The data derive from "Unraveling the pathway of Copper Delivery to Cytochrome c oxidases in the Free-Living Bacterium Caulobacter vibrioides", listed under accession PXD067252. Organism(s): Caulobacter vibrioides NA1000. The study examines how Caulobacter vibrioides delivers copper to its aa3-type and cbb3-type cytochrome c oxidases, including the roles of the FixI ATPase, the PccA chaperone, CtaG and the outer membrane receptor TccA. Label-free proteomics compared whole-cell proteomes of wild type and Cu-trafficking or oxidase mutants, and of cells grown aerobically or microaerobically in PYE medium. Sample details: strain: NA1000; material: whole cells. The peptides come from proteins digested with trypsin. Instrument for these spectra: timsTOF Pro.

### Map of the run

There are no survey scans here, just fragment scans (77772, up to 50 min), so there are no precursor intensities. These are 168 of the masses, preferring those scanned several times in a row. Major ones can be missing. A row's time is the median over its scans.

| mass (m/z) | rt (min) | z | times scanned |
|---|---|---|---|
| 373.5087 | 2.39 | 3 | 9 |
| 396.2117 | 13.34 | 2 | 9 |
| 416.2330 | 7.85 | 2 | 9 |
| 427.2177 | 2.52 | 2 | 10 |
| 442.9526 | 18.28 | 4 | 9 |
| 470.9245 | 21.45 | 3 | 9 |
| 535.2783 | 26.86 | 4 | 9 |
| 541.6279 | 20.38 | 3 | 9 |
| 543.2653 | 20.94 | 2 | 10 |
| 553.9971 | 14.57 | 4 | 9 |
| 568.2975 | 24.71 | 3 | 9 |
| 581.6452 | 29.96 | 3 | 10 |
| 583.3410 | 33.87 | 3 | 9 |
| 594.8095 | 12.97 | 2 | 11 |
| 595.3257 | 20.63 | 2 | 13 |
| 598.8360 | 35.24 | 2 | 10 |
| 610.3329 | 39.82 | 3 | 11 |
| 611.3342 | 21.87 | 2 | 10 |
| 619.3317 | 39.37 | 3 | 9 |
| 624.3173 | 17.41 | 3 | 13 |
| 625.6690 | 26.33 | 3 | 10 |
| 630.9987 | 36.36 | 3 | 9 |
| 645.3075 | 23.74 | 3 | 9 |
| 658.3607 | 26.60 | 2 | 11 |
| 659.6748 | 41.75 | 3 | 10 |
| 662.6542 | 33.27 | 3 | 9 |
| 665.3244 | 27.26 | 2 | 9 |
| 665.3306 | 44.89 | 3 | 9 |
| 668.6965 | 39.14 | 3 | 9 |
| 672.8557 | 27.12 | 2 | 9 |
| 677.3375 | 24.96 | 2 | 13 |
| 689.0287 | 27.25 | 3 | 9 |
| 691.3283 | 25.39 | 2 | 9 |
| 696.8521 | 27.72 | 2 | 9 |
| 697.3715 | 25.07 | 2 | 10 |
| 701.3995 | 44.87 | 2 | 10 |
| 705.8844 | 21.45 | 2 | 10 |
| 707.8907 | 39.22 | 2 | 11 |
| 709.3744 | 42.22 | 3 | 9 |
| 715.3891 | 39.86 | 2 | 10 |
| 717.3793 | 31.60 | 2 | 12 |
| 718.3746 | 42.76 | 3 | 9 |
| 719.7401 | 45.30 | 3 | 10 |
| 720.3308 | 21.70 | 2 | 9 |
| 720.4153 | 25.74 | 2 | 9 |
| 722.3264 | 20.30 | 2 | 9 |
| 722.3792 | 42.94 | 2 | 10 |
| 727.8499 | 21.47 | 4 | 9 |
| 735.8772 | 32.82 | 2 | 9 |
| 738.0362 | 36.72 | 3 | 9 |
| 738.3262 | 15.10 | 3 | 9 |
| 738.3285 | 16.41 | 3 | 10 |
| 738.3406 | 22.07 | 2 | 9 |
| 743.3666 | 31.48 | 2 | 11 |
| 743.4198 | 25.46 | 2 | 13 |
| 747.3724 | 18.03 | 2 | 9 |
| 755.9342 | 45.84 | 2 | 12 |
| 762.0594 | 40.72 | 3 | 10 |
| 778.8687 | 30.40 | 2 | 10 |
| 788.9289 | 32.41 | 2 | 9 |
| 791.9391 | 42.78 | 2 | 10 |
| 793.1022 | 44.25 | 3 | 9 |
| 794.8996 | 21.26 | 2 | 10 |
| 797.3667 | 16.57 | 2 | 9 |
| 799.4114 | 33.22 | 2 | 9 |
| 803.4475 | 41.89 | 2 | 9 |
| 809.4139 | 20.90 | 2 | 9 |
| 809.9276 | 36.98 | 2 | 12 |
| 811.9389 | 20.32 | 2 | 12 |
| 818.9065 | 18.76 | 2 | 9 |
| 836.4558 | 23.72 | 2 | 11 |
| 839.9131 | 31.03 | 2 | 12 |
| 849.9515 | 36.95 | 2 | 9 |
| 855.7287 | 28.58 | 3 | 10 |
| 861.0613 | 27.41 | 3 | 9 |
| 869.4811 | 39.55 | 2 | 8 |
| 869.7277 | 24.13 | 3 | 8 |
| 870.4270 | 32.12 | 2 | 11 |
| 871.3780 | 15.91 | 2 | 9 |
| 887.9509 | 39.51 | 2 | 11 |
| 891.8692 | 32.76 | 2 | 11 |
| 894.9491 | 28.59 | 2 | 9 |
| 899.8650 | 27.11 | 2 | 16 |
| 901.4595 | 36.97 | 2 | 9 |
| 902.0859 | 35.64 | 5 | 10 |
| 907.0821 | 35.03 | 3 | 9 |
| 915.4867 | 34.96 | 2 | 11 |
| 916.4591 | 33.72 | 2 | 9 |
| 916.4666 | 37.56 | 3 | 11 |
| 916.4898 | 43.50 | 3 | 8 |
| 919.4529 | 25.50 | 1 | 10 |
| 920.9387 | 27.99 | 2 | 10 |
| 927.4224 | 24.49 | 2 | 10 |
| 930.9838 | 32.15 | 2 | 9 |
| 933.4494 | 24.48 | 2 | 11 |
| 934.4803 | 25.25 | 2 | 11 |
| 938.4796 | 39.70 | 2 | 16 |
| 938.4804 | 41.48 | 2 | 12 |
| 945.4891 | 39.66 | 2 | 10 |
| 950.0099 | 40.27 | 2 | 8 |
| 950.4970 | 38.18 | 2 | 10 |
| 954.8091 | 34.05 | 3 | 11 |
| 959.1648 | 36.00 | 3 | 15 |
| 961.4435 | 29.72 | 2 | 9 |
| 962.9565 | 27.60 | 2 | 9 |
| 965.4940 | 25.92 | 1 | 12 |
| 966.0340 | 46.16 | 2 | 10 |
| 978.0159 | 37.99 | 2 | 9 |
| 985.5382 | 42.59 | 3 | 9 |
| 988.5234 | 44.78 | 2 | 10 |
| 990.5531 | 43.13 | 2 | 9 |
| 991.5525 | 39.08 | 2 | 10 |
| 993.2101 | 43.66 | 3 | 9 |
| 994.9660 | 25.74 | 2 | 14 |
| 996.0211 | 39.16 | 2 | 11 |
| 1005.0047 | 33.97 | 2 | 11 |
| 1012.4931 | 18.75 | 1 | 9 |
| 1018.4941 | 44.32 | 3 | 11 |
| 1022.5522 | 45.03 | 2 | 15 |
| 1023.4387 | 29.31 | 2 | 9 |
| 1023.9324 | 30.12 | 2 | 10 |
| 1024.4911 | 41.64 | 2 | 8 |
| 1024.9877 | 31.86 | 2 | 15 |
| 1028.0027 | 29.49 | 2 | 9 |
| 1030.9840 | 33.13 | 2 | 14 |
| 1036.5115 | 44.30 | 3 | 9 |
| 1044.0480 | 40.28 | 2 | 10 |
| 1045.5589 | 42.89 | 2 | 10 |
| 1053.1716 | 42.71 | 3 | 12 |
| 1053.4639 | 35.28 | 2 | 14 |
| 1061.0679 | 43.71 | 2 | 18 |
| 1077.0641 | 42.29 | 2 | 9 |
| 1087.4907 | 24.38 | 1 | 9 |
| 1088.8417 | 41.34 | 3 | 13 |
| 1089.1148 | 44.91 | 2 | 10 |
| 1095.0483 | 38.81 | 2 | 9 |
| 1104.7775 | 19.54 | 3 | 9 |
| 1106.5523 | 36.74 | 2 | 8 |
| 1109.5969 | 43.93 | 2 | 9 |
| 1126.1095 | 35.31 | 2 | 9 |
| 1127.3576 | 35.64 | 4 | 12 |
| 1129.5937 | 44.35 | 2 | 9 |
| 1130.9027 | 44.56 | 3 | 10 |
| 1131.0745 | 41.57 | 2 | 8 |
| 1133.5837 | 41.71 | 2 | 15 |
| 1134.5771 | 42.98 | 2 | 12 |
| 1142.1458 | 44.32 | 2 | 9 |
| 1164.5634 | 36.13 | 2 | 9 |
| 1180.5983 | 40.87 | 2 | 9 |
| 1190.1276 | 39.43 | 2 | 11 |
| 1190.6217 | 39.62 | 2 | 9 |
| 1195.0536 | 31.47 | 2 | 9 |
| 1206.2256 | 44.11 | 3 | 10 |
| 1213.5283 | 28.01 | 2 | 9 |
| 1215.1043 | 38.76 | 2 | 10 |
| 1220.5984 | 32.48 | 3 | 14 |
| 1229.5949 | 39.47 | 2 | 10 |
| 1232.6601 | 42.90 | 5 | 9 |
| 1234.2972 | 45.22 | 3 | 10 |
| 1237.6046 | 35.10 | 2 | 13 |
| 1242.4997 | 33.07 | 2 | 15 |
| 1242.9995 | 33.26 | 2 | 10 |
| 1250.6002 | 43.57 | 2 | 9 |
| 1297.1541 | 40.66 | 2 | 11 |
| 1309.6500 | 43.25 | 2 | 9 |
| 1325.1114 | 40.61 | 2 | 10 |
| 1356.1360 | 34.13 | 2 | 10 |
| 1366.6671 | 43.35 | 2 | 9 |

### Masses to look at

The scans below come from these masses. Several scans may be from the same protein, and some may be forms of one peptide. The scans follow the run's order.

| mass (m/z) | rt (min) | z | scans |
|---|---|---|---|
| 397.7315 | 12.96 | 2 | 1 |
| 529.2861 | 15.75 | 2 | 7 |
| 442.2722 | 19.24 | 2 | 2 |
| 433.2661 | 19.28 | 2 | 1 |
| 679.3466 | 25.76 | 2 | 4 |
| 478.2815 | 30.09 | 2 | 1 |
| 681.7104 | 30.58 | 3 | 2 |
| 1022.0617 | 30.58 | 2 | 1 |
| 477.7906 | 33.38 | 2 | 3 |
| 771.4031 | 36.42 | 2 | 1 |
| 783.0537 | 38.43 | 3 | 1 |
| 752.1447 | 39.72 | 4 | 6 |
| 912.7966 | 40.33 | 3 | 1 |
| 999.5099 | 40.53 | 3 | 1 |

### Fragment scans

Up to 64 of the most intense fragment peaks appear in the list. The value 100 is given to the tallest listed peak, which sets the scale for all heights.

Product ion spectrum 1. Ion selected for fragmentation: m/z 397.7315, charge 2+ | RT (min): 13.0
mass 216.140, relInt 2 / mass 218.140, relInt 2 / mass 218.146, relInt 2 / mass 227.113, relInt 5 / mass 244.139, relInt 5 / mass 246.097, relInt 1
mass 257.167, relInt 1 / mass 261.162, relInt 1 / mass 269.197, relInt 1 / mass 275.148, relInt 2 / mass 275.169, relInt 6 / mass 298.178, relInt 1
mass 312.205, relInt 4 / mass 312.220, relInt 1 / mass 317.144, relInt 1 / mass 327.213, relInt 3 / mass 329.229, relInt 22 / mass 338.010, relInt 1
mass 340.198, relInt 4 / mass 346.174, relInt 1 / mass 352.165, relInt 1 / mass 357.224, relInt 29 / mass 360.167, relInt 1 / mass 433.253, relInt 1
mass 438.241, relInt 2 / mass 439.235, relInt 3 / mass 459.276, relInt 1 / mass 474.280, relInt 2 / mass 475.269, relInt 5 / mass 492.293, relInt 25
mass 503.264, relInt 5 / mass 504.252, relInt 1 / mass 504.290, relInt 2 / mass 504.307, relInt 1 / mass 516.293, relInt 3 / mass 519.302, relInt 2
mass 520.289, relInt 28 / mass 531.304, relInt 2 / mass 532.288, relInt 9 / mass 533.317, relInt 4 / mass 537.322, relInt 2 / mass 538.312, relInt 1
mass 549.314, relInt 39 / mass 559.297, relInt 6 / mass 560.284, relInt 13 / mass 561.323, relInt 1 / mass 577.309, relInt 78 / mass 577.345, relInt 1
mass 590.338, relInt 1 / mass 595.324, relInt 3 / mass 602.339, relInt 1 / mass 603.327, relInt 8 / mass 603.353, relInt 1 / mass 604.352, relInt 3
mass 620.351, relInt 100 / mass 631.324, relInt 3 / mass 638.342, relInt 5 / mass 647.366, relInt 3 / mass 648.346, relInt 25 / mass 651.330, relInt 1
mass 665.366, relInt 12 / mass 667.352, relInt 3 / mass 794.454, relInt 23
Proposed sequence: RSLYGAK
Confidence: high, 99%
Other contenders: none
From: Small ribosomal subunit protein uS12 (rpsL, B8H416)
Ion assignments: 218.146 y2, 275.169 y3, 438.241 y4, 638.342 y6, 244.139 b2, 357.224 b3, 520.289 b4, 577.309 b5, 648.346 b6, 620.351 y6-H2O, 227.113 b2-NH3, 340.198 b3-NH3, 503.264 b4-NH3, 559.297 b5-H2O, 560.284 b5-NH3, 631.324 b6-NH3, 329.229 a3, 492.293 a4, 549.314 a5, 794.454 p

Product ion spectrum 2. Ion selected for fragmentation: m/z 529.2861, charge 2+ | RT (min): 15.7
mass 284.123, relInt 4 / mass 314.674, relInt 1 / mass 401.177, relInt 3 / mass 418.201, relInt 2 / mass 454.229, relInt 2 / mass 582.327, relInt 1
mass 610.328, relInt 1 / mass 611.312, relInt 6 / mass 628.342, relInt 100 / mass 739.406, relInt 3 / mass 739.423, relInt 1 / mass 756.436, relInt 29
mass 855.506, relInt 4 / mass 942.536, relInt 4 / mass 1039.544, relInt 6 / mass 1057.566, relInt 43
Proposed sequence: DSVKPLNER
Confidence: high, 99%
Other contenders: none
From: PHB granule-associated protein, phasin2 (CCNA_02242, A0A0H3CBK2)
Ion assignments: 418.201 y3, 628.342 y5, 314.674 y5^2, 756.436 y6, 855.506 y7, 942.536 y8, 401.177 y3-NH3, 610.328 y5-H2O, 611.312 y5-NH3, 739.406 y6-NH3, 284.123 b3-H2O, 1057.566 p, 454.229 int. PLNE

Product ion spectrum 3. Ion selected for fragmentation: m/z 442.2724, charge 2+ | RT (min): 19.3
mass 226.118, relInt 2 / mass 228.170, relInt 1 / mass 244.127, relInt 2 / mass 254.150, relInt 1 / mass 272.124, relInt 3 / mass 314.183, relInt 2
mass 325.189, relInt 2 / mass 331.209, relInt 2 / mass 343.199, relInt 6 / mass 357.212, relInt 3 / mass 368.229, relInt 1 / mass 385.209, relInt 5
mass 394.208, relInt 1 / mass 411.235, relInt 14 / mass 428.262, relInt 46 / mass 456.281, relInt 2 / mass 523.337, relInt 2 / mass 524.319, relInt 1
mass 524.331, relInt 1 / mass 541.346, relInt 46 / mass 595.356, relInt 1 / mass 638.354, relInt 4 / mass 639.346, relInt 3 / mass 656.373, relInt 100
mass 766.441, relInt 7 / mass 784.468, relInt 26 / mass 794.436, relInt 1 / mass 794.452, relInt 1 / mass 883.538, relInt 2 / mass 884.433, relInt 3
Proposed sequence: VKDLPGVR
Confidence: high, 99%
Other contenders: none
From: Small ribosomal subunit protein uS12 (rpsL, B8H416)
Ion assignments: 331.209 y3, 428.262 y4, 541.346 y5, 656.373 y6, 784.468 y7, 228.170 b2, 343.199 b3, 456.281 b4, 314.183 y3-NH3, 411.235 y4-NH3, 524.319 y5-NH3, 639.346 y6-NH3, 325.189 b3-H2O, 883.538 p, 244.127 int. KD, 254.150 int. PGV, 357.212 int. KDL

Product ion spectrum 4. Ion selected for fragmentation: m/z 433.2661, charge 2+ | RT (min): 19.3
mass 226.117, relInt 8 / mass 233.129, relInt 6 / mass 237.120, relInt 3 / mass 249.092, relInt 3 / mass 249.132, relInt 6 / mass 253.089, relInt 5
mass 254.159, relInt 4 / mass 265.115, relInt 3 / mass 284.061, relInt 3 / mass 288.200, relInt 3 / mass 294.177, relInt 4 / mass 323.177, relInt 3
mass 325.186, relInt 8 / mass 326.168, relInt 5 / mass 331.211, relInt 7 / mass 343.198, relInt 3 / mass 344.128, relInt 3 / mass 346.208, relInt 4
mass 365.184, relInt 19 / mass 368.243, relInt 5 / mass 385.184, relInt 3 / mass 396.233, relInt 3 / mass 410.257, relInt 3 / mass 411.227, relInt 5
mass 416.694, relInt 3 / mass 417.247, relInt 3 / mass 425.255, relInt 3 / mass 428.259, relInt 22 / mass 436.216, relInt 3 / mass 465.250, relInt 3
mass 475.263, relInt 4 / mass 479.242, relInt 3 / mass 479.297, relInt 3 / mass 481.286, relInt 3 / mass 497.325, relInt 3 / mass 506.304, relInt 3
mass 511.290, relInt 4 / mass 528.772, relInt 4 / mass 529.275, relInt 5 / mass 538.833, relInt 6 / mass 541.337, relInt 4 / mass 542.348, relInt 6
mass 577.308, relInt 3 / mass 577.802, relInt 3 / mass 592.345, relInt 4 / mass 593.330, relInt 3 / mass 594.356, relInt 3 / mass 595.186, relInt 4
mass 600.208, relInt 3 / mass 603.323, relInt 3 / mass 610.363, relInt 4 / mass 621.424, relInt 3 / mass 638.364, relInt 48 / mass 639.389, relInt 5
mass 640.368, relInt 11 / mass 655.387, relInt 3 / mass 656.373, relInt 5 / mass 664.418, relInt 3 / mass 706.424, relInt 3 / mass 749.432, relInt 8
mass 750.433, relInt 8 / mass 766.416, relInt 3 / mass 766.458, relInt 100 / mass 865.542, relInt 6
Compared with scan 3, this peptide measures about 18.01 Da lighter. Recurring here: scan 3's y3, y4 and y5. Moved by the same mass: that scan's b3 to 325.186, y6 to 638.364, y7 to 766.458.
Proposed sequence: VKD(-18.01)LPGVR
Confidence: fairly high, 85%
Other contenders: none
From: Small ribosomal subunit protein uS12 (rpsL, B8H416)
Ion assignments: 331.211 y3, 428.259 y4, 541.337 y5, 638.364 y6, 766.458 y7, 325.186 b3, 592.345 b6, 346.208 b7^2, 411.227 y4-NH3, 749.432 y7-NH3, 226.117 int. KD(-18.01), 365.184 int. D(-18.01)LPG

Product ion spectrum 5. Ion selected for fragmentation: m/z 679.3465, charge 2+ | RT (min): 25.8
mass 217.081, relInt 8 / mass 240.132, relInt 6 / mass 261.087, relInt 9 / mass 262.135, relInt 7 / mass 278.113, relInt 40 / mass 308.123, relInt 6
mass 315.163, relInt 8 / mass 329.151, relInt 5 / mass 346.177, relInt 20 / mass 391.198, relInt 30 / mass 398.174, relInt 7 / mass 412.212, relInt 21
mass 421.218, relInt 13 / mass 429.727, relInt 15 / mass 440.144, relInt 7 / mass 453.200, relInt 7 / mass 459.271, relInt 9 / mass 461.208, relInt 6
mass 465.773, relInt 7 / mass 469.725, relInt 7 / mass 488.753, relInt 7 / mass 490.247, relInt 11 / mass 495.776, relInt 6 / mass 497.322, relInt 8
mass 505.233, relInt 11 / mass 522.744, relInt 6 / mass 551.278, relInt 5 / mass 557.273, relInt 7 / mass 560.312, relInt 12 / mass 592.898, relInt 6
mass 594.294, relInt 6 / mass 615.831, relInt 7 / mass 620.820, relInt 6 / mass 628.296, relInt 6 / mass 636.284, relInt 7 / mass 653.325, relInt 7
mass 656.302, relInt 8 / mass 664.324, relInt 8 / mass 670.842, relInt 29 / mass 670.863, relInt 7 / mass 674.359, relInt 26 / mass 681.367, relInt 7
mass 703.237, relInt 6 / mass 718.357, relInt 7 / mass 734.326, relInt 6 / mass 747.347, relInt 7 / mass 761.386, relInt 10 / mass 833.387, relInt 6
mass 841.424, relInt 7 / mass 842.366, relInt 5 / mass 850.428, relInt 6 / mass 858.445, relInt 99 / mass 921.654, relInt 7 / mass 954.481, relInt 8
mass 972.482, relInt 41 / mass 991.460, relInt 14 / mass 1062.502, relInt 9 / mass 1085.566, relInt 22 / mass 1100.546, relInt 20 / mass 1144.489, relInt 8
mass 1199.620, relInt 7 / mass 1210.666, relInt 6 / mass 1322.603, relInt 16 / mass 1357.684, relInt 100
Proposed sequence: EKGPIDEVVEDK
Confidence: fairly high, 90%
Other contenders: none
From: HesB protein family (CCNA_01934, A0A0H3C942)
Ion assignments: 262.135 y2, 490.247 y4, 718.357 y6, 833.387 y7, 1100.546 y10, 315.163 b3, 412.212 b4, 240.132 b2-H2O, 850.428 b8-H2O, 670.842 p-NH3^2

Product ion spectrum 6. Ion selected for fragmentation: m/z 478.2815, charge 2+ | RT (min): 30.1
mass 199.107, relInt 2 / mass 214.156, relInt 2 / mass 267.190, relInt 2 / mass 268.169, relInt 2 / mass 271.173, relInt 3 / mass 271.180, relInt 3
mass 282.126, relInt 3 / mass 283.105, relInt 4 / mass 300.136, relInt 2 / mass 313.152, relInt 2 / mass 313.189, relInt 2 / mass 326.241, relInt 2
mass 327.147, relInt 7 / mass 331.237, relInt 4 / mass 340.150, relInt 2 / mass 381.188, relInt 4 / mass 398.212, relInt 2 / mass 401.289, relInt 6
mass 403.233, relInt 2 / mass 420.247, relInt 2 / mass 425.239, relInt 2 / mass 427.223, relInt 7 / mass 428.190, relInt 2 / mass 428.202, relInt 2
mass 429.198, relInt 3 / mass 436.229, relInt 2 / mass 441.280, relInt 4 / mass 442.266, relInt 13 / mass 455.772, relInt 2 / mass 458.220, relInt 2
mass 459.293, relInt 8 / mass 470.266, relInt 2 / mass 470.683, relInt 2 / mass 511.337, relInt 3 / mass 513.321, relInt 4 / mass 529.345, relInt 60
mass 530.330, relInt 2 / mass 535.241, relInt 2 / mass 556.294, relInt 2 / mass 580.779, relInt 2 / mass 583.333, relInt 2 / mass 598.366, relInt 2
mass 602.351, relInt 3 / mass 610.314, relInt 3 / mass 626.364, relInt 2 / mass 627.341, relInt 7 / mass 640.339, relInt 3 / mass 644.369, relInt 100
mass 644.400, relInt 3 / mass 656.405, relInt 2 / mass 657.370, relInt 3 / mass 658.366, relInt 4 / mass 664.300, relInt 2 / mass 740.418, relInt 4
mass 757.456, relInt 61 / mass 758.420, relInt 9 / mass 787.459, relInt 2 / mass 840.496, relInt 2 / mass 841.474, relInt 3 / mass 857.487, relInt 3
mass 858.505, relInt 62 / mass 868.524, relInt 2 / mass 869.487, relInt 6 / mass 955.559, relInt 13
Proposed sequence: PTIN(+0.98)QLIR
Confidence: high, 99%
Other contenders: none
From: Small ribosomal subunit protein uS12 (rpsL, B8H416)
Ion assignments: 401.289 y3, 529.345 y4, 644.369 y5, 757.456 y6, 858.505 y7, 199.107 b2, 427.223 b4, 271.173 y2-NH3, 511.337 y4-H2O, 627.341 y5-NH3, 840.496 y7-H2O, 841.474 y7-NH3, 955.559 p

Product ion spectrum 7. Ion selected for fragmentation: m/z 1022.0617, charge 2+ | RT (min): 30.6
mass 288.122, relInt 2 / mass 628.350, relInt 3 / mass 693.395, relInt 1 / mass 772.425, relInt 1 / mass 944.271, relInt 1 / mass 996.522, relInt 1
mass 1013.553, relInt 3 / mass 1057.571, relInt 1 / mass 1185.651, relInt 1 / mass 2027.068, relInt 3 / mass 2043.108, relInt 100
Proposed sequence: ASEIVSASIKDSVKPLNER
Confidence: fairly high, 90%
Other contenders: none
From: PHB granule-associated protein, phasin2 (CCNA_02242, A0A0H3CBK2)
Ion assignments: 628.350 y5, 1057.571 y9, 1185.651 y10, 693.395 y12^2, 772.425 y14^2, 288.122 b3, 1013.553 p-NH3^2, 2043.108 p

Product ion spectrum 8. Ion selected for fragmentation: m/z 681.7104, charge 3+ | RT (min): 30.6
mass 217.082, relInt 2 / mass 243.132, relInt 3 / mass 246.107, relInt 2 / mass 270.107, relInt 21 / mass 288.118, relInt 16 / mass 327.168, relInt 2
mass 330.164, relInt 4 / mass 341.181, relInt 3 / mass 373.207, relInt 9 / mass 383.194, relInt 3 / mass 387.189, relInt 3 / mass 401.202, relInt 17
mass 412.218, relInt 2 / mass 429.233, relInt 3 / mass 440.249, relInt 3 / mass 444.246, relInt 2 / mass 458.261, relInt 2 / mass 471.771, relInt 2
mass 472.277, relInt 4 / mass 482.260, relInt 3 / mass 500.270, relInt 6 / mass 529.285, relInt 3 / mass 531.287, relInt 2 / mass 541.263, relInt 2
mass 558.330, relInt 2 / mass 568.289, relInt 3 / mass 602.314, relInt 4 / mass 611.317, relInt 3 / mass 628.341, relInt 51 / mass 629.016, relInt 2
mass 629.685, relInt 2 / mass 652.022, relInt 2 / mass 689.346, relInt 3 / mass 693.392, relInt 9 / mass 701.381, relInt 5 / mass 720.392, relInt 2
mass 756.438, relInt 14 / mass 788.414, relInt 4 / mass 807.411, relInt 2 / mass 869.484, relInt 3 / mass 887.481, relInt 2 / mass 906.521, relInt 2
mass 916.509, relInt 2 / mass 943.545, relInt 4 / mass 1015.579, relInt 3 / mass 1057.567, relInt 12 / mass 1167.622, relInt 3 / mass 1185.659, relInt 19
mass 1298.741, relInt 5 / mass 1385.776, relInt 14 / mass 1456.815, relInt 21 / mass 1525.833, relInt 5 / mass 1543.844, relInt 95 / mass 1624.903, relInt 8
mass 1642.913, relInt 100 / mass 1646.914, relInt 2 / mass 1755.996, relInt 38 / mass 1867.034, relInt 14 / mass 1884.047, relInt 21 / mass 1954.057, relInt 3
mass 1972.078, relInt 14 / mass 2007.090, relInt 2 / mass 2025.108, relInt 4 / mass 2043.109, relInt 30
Same neutral mass as scan 7, at another charge and at about the same time. Shared peaks include that scan's b3, y5, y9, y10 and y12^2.
Proposed sequence: ASEIVSASIKDSVKPLNER
Confidence: high, 99%
Other contenders: none
From: PHB granule-associated protein, phasin2 (CCNA_02242, A0A0H3CBK2)
Ion assignments: 531.287 y4, 628.341 y5, 756.438 y6, 471.771 y8^2, 1057.567 y9, 529.285 y9^2, 1185.659 y10, 1298.741 y11, 1385.776 y12, 693.392 y12^2, 1456.815 y13, 1543.844 y14, 1642.913 y15, 1755.996 y16, 629.016 y17^3, 1972.078 y18, 288.118 b3, 401.202 b4, 500.270 b5, 611.317 y5-NH3, 720.392 y13-NH3^2, 1525.833 y14-H2O, 1624.903 y15-H2O, 1867.034 y17-H2O, 1954.057 y18-H2O, 270.107 b3-H2O, 383.194 b4-H2O, 482.260 b5-H2O, 373.207 a4, 472.277 a5, 2043.109 p, 217.082 int. SE, 243.132 int. EI, 246.107 int. SAS, 330.164 int. SEI, 429.233 int. SEIV, 444.246 int. SIKD

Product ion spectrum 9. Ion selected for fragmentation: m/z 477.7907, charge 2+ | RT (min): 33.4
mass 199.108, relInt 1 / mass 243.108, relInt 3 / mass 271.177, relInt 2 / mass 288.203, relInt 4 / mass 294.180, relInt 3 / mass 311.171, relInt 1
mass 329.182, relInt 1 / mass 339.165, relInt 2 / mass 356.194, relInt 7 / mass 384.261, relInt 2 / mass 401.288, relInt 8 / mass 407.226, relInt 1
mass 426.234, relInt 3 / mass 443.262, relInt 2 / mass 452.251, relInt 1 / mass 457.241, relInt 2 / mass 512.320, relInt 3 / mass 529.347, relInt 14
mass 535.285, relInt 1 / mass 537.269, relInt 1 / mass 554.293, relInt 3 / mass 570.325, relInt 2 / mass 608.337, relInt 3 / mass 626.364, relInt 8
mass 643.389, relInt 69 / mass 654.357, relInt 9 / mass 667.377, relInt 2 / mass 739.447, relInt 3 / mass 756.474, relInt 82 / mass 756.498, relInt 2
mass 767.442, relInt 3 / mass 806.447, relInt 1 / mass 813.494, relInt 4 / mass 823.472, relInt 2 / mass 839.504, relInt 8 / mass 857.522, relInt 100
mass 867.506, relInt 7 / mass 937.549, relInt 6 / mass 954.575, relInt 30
Relative to scan 6, this peptide measures about 0.98 Da lighter. The peaks in common include scan 6's b2, y3 and y4. Shifted by that mass: scan 6's b4 to 426.234, y5 to 643.389, y6 to 756.474, y7 to 857.522.
Proposed sequence: PTINQLIR
Confidence: high, 99%
Other contenders: none
From: Small ribosomal subunit protein uS12 (rpsL, B8H416)
Ion assignments: 288.203 y2, 401.288 y3, 529.347 y4, 643.389 y5, 756.474 y6, 857.522 y7, 199.108 b2, 426.234 b4, 554.293 b5, 667.377 b6, 271.177 y2-NH3, 384.261 y3-NH3, 512.320 y4-NH3, 626.364 y5-NH3, 739.447 y6-NH3, 839.504 y7-H2O, 294.180 b3-H2O, 537.269 b5-NH3, 954.575 p, 243.108 int. NQ, 311.171 int. TIN-H2O, 329.182 int. TIN, 356.194 int. INQ, 457.241 int. TINQ

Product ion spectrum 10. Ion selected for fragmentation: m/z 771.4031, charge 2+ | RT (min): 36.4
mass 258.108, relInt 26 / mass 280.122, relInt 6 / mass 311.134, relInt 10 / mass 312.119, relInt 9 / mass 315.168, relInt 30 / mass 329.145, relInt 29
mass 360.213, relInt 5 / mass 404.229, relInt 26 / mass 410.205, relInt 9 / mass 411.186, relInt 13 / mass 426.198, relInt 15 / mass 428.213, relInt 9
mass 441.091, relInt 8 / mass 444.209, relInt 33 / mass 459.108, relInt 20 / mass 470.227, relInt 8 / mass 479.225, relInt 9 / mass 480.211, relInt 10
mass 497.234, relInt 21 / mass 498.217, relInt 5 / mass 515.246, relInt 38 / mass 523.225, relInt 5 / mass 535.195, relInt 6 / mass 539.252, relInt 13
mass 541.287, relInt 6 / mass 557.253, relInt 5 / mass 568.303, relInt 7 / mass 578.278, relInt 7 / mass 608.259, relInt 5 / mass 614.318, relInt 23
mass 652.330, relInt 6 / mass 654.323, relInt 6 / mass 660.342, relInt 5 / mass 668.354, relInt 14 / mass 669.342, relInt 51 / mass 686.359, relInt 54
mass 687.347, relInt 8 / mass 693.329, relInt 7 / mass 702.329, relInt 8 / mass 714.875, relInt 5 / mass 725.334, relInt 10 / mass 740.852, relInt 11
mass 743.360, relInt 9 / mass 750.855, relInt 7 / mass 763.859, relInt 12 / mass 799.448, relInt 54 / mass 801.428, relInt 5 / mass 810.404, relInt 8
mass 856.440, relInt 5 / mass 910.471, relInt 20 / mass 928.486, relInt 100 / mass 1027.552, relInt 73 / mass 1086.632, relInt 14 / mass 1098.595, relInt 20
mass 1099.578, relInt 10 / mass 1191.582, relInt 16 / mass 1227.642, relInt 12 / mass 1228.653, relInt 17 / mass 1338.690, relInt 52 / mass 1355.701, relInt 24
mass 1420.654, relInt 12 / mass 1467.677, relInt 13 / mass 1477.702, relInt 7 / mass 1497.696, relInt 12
Proposed sequence: SVQEAVELQT(-18.01)AWAK
Confidence: fairly high, 85%
Other contenders: none
From: PHB granule-associated protein, phasin2 (CCNA_02242, A0A0H3CBK2)
Ion assignments: 404.229 y3, 686.359 y6, 799.448 y7, 928.486 y8, 1027.552 y9, 1098.595 y10, 1227.642 y11, 1355.701 y12, 315.168 b3, 444.209 b4, 515.246 b5, 614.318 b6, 743.360 b7, 856.440 b8, 541.287 y5-NH3, 668.354 y6-H2O, 669.342 y6-NH3, 910.471 y8-H2O, 1338.690 y12-NH3, 426.198 b4-H2O, 497.234 b5-H2O, 498.217 b5-NH3, 725.334 b7-H2O, 258.108 int. QE, 311.134 int. QEA-H2O, 329.145 int. QEA, 428.213 int. VQEA, 1228.653 y11+i

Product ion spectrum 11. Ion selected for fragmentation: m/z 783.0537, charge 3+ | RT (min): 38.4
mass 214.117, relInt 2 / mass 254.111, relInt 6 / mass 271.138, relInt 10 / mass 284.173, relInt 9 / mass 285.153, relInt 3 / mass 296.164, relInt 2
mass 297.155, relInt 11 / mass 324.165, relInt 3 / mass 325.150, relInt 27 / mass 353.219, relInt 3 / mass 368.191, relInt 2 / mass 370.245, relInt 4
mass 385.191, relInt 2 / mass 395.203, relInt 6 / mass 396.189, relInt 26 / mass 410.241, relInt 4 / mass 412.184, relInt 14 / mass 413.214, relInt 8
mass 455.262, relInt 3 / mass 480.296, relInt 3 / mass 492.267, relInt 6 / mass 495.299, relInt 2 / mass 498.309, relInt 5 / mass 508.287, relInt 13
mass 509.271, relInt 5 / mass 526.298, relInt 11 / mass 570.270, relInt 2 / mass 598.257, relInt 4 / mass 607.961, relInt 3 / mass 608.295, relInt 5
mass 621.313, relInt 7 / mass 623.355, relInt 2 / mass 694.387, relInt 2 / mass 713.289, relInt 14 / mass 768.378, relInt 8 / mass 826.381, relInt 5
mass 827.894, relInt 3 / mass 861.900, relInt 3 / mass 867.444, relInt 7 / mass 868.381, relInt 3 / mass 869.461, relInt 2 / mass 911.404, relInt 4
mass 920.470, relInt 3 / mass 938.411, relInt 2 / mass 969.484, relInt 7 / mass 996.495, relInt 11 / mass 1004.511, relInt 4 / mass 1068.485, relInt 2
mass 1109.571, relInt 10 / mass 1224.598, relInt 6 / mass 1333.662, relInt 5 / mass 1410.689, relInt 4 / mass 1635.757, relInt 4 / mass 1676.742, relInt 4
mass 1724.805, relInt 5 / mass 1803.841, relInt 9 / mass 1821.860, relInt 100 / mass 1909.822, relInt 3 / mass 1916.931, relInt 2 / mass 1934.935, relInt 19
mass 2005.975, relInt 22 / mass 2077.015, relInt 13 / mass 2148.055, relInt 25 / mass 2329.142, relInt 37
Proposed sequence: QAAAALPAQDWDIEVFEAHHK
Confidence: high, 99%
Other contenders: none
From: 4-hydroxy-tetrahydrodipicolinate reductase (dapB, Q9A2L1)
Ion assignments: 284.173 y2, 492.267 y4, 621.313 y5, 768.378 y6, 867.444 y7, 996.495 y8, 1109.571 y9, 1224.598 y10, 1410.689 y11, 1724.805 y14, 1821.860 y15, 1934.935 y16, 2005.975 y17, 2077.015 y18, 2148.055 y19, 271.138 b3, 413.214 b5, 526.298 b6, 623.355 b7, 694.387 b8, 1635.757 y13-H2O, 1803.841 y15-H2O, 1916.931 y16-H2O, 254.111 b3-NH3, 324.165 b4-H2O, 325.150 b4-NH3, 395.203 b5-H2O, 396.189 b5-NH3, 508.287 b6-H2O, 509.271 b6-NH3, 1333.662 b13-H2O, 214.117 int. AAA, 285.153 int. AAAA, 297.155 int. PAQ, 353.219 int. AALP, 410.241 int. LPAQ, 412.184 int. PAQD, 713.289 int. PAQDWD

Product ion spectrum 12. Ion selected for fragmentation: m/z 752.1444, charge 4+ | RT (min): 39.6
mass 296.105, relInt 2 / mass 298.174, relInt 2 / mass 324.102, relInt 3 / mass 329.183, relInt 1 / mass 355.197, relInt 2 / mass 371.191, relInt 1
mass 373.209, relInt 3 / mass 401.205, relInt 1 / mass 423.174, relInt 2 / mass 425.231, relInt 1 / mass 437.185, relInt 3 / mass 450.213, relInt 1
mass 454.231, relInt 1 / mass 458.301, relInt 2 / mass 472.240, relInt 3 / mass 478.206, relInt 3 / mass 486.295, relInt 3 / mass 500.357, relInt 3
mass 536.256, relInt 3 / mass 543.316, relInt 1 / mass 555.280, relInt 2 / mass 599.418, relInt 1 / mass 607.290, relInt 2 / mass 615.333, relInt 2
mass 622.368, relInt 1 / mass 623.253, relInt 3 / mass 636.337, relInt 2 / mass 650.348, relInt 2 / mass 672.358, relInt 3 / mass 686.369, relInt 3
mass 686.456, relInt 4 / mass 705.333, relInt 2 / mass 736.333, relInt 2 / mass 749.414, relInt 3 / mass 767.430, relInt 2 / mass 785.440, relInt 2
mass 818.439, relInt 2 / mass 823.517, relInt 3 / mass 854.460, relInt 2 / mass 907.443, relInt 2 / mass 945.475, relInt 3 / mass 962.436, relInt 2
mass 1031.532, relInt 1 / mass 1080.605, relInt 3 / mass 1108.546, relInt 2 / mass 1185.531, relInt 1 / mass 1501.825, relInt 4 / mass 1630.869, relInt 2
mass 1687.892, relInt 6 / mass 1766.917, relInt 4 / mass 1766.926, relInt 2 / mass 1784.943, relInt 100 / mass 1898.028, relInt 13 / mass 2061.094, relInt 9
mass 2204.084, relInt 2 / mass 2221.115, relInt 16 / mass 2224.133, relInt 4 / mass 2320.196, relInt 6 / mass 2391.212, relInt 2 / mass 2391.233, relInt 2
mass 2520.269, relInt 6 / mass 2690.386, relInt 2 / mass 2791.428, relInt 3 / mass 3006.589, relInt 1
Proposed sequence: LTTGIEAVC(+57.02)YIPGEGHNLQEHSVVLIR
Confidence: high, 99%
Other contenders: none
From: Small ribosomal subunit protein uS12 (rpsL, B8H416)
Ion assignments: 500.357 y4, 686.456 y6, 823.517 y7, 1501.825 y13, 1630.869 y14, 1687.892 y15, 1784.943 y16, 1898.028 y17, 2061.094 y18, 2221.115 y19, 2320.196 y20, 2391.233 y21, 2520.269 y22, 2690.386 y24, 2791.428 y25, 373.209 b4, 486.295 b5, 615.333 b6, 686.369 b7, 785.440 b8, 945.475 b9, 1108.546 b10, 1766.926 y16-H2O, 2204.084 y19-NH3, 298.174 b3-H2O, 355.197 b4-H2O, 767.430 b8-H2O, 458.301 a5, 296.105 int. C(+57.02)Y-CO, 324.102 int. C(+57.02)Y, 371.191 int. LQE, 401.205 int. TGIE, 423.174 int. VC(+57.02)Y, 437.185 int. C(+57.02)YI, 478.206 int. PGEGH, 536.256 int. VC(+57.02)YI

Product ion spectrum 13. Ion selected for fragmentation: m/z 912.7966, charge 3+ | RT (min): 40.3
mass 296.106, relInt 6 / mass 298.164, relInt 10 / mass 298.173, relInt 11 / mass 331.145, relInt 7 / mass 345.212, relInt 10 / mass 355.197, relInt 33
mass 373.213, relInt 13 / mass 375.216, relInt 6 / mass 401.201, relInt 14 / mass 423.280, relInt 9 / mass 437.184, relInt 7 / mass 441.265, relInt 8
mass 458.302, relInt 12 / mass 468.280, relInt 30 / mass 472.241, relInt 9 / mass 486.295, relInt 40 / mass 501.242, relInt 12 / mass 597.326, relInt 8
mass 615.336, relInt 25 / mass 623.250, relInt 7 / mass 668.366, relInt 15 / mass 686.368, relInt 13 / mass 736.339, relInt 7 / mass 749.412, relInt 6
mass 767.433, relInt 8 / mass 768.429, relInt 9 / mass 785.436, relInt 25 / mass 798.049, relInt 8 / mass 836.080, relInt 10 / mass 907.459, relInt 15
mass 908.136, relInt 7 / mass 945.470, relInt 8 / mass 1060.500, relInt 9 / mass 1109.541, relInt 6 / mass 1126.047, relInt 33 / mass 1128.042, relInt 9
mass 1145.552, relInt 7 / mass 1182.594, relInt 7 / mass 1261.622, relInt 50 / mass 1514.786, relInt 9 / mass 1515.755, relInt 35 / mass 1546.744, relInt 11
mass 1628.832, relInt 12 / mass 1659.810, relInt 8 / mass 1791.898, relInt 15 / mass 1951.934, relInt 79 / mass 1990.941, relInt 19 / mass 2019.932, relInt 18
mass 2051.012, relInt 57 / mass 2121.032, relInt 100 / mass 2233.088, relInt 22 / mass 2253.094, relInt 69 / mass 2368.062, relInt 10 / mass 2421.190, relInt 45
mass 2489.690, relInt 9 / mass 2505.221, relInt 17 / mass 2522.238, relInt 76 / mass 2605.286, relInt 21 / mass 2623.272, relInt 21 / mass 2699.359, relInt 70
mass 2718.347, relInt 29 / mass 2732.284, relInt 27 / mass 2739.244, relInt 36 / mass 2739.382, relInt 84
Against scan 12, this peptide measures about 269.18 Da lighter. The peaks in common include scan 12's b4, b5, b6, b7, b8 and b9. Moved by the same mass: scan 12's y16 to 1515.755 (y14 here), y17 to 1628.832 (y15 here), y18 to 1791.898 (y16 here), y19 to 1951.934 (y17 here), y20 to 2051.012 (y18 here).
Proposed sequence: LTTGIEAVC(+57.02)YIPGEGHNLQEHSVVL
Confidence: high, 99%
Other contenders: none
From: Small ribosomal subunit protein uS12 (rpsL, B8H416)
Ion assignments: 1515.755 y14, 1628.832 y15, 1791.898 y16, 1951.934 y17, 2051.012 y18, 1126.047 y20^2, 1182.594 y21^2, 2421.190 y22, 2522.238 y23, 1261.622 y23^2, 2623.272 y24, 373.213 b4, 486.295 b5, 615.336 b6, 686.368 b7, 785.436 b8, 945.470 b9, 2605.286 b24, 2233.088 y20-H2O, 2505.221 y23-NH3, 298.173 b3-H2O, 355.197 b4-H2O, 468.280 b5-H2O, 597.326 b6-H2O, 668.366 b7-H2O, 767.433 b8-H2O, 345.212 a4, 331.145 int. AVC(+57.02), 401.201 int. TGIE, 437.184 int. C(+57.02)YI

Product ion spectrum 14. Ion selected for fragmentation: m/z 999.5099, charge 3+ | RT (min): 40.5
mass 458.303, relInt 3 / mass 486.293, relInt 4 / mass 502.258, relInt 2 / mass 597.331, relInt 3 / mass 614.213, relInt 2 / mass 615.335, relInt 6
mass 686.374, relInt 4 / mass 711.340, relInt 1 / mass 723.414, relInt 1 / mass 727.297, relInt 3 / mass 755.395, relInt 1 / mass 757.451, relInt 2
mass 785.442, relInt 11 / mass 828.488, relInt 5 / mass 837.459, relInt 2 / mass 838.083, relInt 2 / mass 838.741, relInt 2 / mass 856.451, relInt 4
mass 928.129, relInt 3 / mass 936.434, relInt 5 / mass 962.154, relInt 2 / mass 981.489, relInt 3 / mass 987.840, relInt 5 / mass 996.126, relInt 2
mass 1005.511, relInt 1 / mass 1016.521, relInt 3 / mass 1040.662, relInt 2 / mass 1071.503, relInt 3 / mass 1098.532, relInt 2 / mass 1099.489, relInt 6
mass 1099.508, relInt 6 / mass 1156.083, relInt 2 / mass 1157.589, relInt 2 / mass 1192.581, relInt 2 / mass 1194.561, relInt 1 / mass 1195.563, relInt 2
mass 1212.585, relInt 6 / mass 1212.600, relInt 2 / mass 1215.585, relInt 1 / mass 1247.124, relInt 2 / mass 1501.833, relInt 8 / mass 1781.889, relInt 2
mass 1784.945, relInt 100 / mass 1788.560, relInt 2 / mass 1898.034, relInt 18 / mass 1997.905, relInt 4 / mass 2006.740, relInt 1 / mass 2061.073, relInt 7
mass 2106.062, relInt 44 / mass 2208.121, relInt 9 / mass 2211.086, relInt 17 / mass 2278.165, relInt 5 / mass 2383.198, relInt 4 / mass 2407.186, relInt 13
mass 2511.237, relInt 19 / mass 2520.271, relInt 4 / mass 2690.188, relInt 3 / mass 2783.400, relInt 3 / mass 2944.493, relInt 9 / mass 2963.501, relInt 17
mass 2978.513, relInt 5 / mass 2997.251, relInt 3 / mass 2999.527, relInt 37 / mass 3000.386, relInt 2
Proposed sequence: LTTGIEAVC(+47.98)YIPGEGHNLQEHSVVLIR
Confidence: low, 40%
Other contenders: none
From: Small ribosomal subunit protein uS12 (rpsL, B8H416), if the peptide is right
Ion assignments: 1501.833 y13, 1784.945 y16, 1898.034 y17, 2061.073 y18, 1156.083 y20^2, 2511.237 y22, 928.129 y25^3, 486.293 b5, 615.335 b6, 686.374 b7, 785.442 b8, 936.434 b9, 1099.489 b10, 1212.585 b11, 1247.124 y22-H2O^2, 597.331 b6-H2O, 1194.561 b11-H2O, 757.451 a8, 1071.503 a10, 1195.563 b11-H2O+i

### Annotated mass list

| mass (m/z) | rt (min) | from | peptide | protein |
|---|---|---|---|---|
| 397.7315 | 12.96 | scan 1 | RSLYGAK | rpsL |
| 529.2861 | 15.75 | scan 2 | DSVKPLNER | PHB granule-associated protein, phasin2 (A0A0H3CBK2) |
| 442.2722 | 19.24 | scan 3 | VKDLPGVR | rpsL |
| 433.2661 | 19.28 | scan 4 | VKD(-18.01)LPGVR | rpsL |
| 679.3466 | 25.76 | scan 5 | EKGPIDEVVEDK | HesB protein family (A0A0H3C942) |
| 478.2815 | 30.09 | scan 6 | PTIN(+0.98)QLIR | rpsL |
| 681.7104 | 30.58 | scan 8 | ASEIVSASIKDSVKPLNER | PHB granule-associated protein, phasin2 (A0A0H3CBK2) |
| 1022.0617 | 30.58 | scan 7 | ASEIVSASIKDSVKPLNER | PHB granule-associated protein, phasin2 (A0A0H3CBK2) |
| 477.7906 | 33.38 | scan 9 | PTINQLIR | rpsL |
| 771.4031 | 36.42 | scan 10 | SVQEAVELQT(-18.01)AWAK | PHB granule-associated protein, phasin2 (A0A0H3CBK2) |
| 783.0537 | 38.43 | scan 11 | QAAAALPAQDWDIEVFEAHHK | dapB |
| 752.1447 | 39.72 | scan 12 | LTTGIEAVC(+57.02)YIPGEGHNLQEHSVVLIR | rpsL |
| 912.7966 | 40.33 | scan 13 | LTTGIEAVC(+57.02)YIPGEGHNLQEHSVVL | rpsL |
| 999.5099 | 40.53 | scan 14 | LTTGIEAVC(+47.98)YIPGEGHNLQEHSVVLIR (only a guess) | rpsL, if the peptide is right |

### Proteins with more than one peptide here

- Scans 1, 3, 4, 6, 9, 12 and 13: 5 peptides of Small ribosomal subunit protein uS12 (rpsL, B8H416). These scans cover residues 2-9, 57-83, 87-94 and 114-120 of its 123 residues. Scan 14 may belong here too.
- Scans 2, 7, 8 and 10: 3 peptides of PHB granule-associated protein, phasin2 (CCNA_02242, A0A0H3CBK2). These scans cover residues 88-101 and 114-132 of its 144 residues.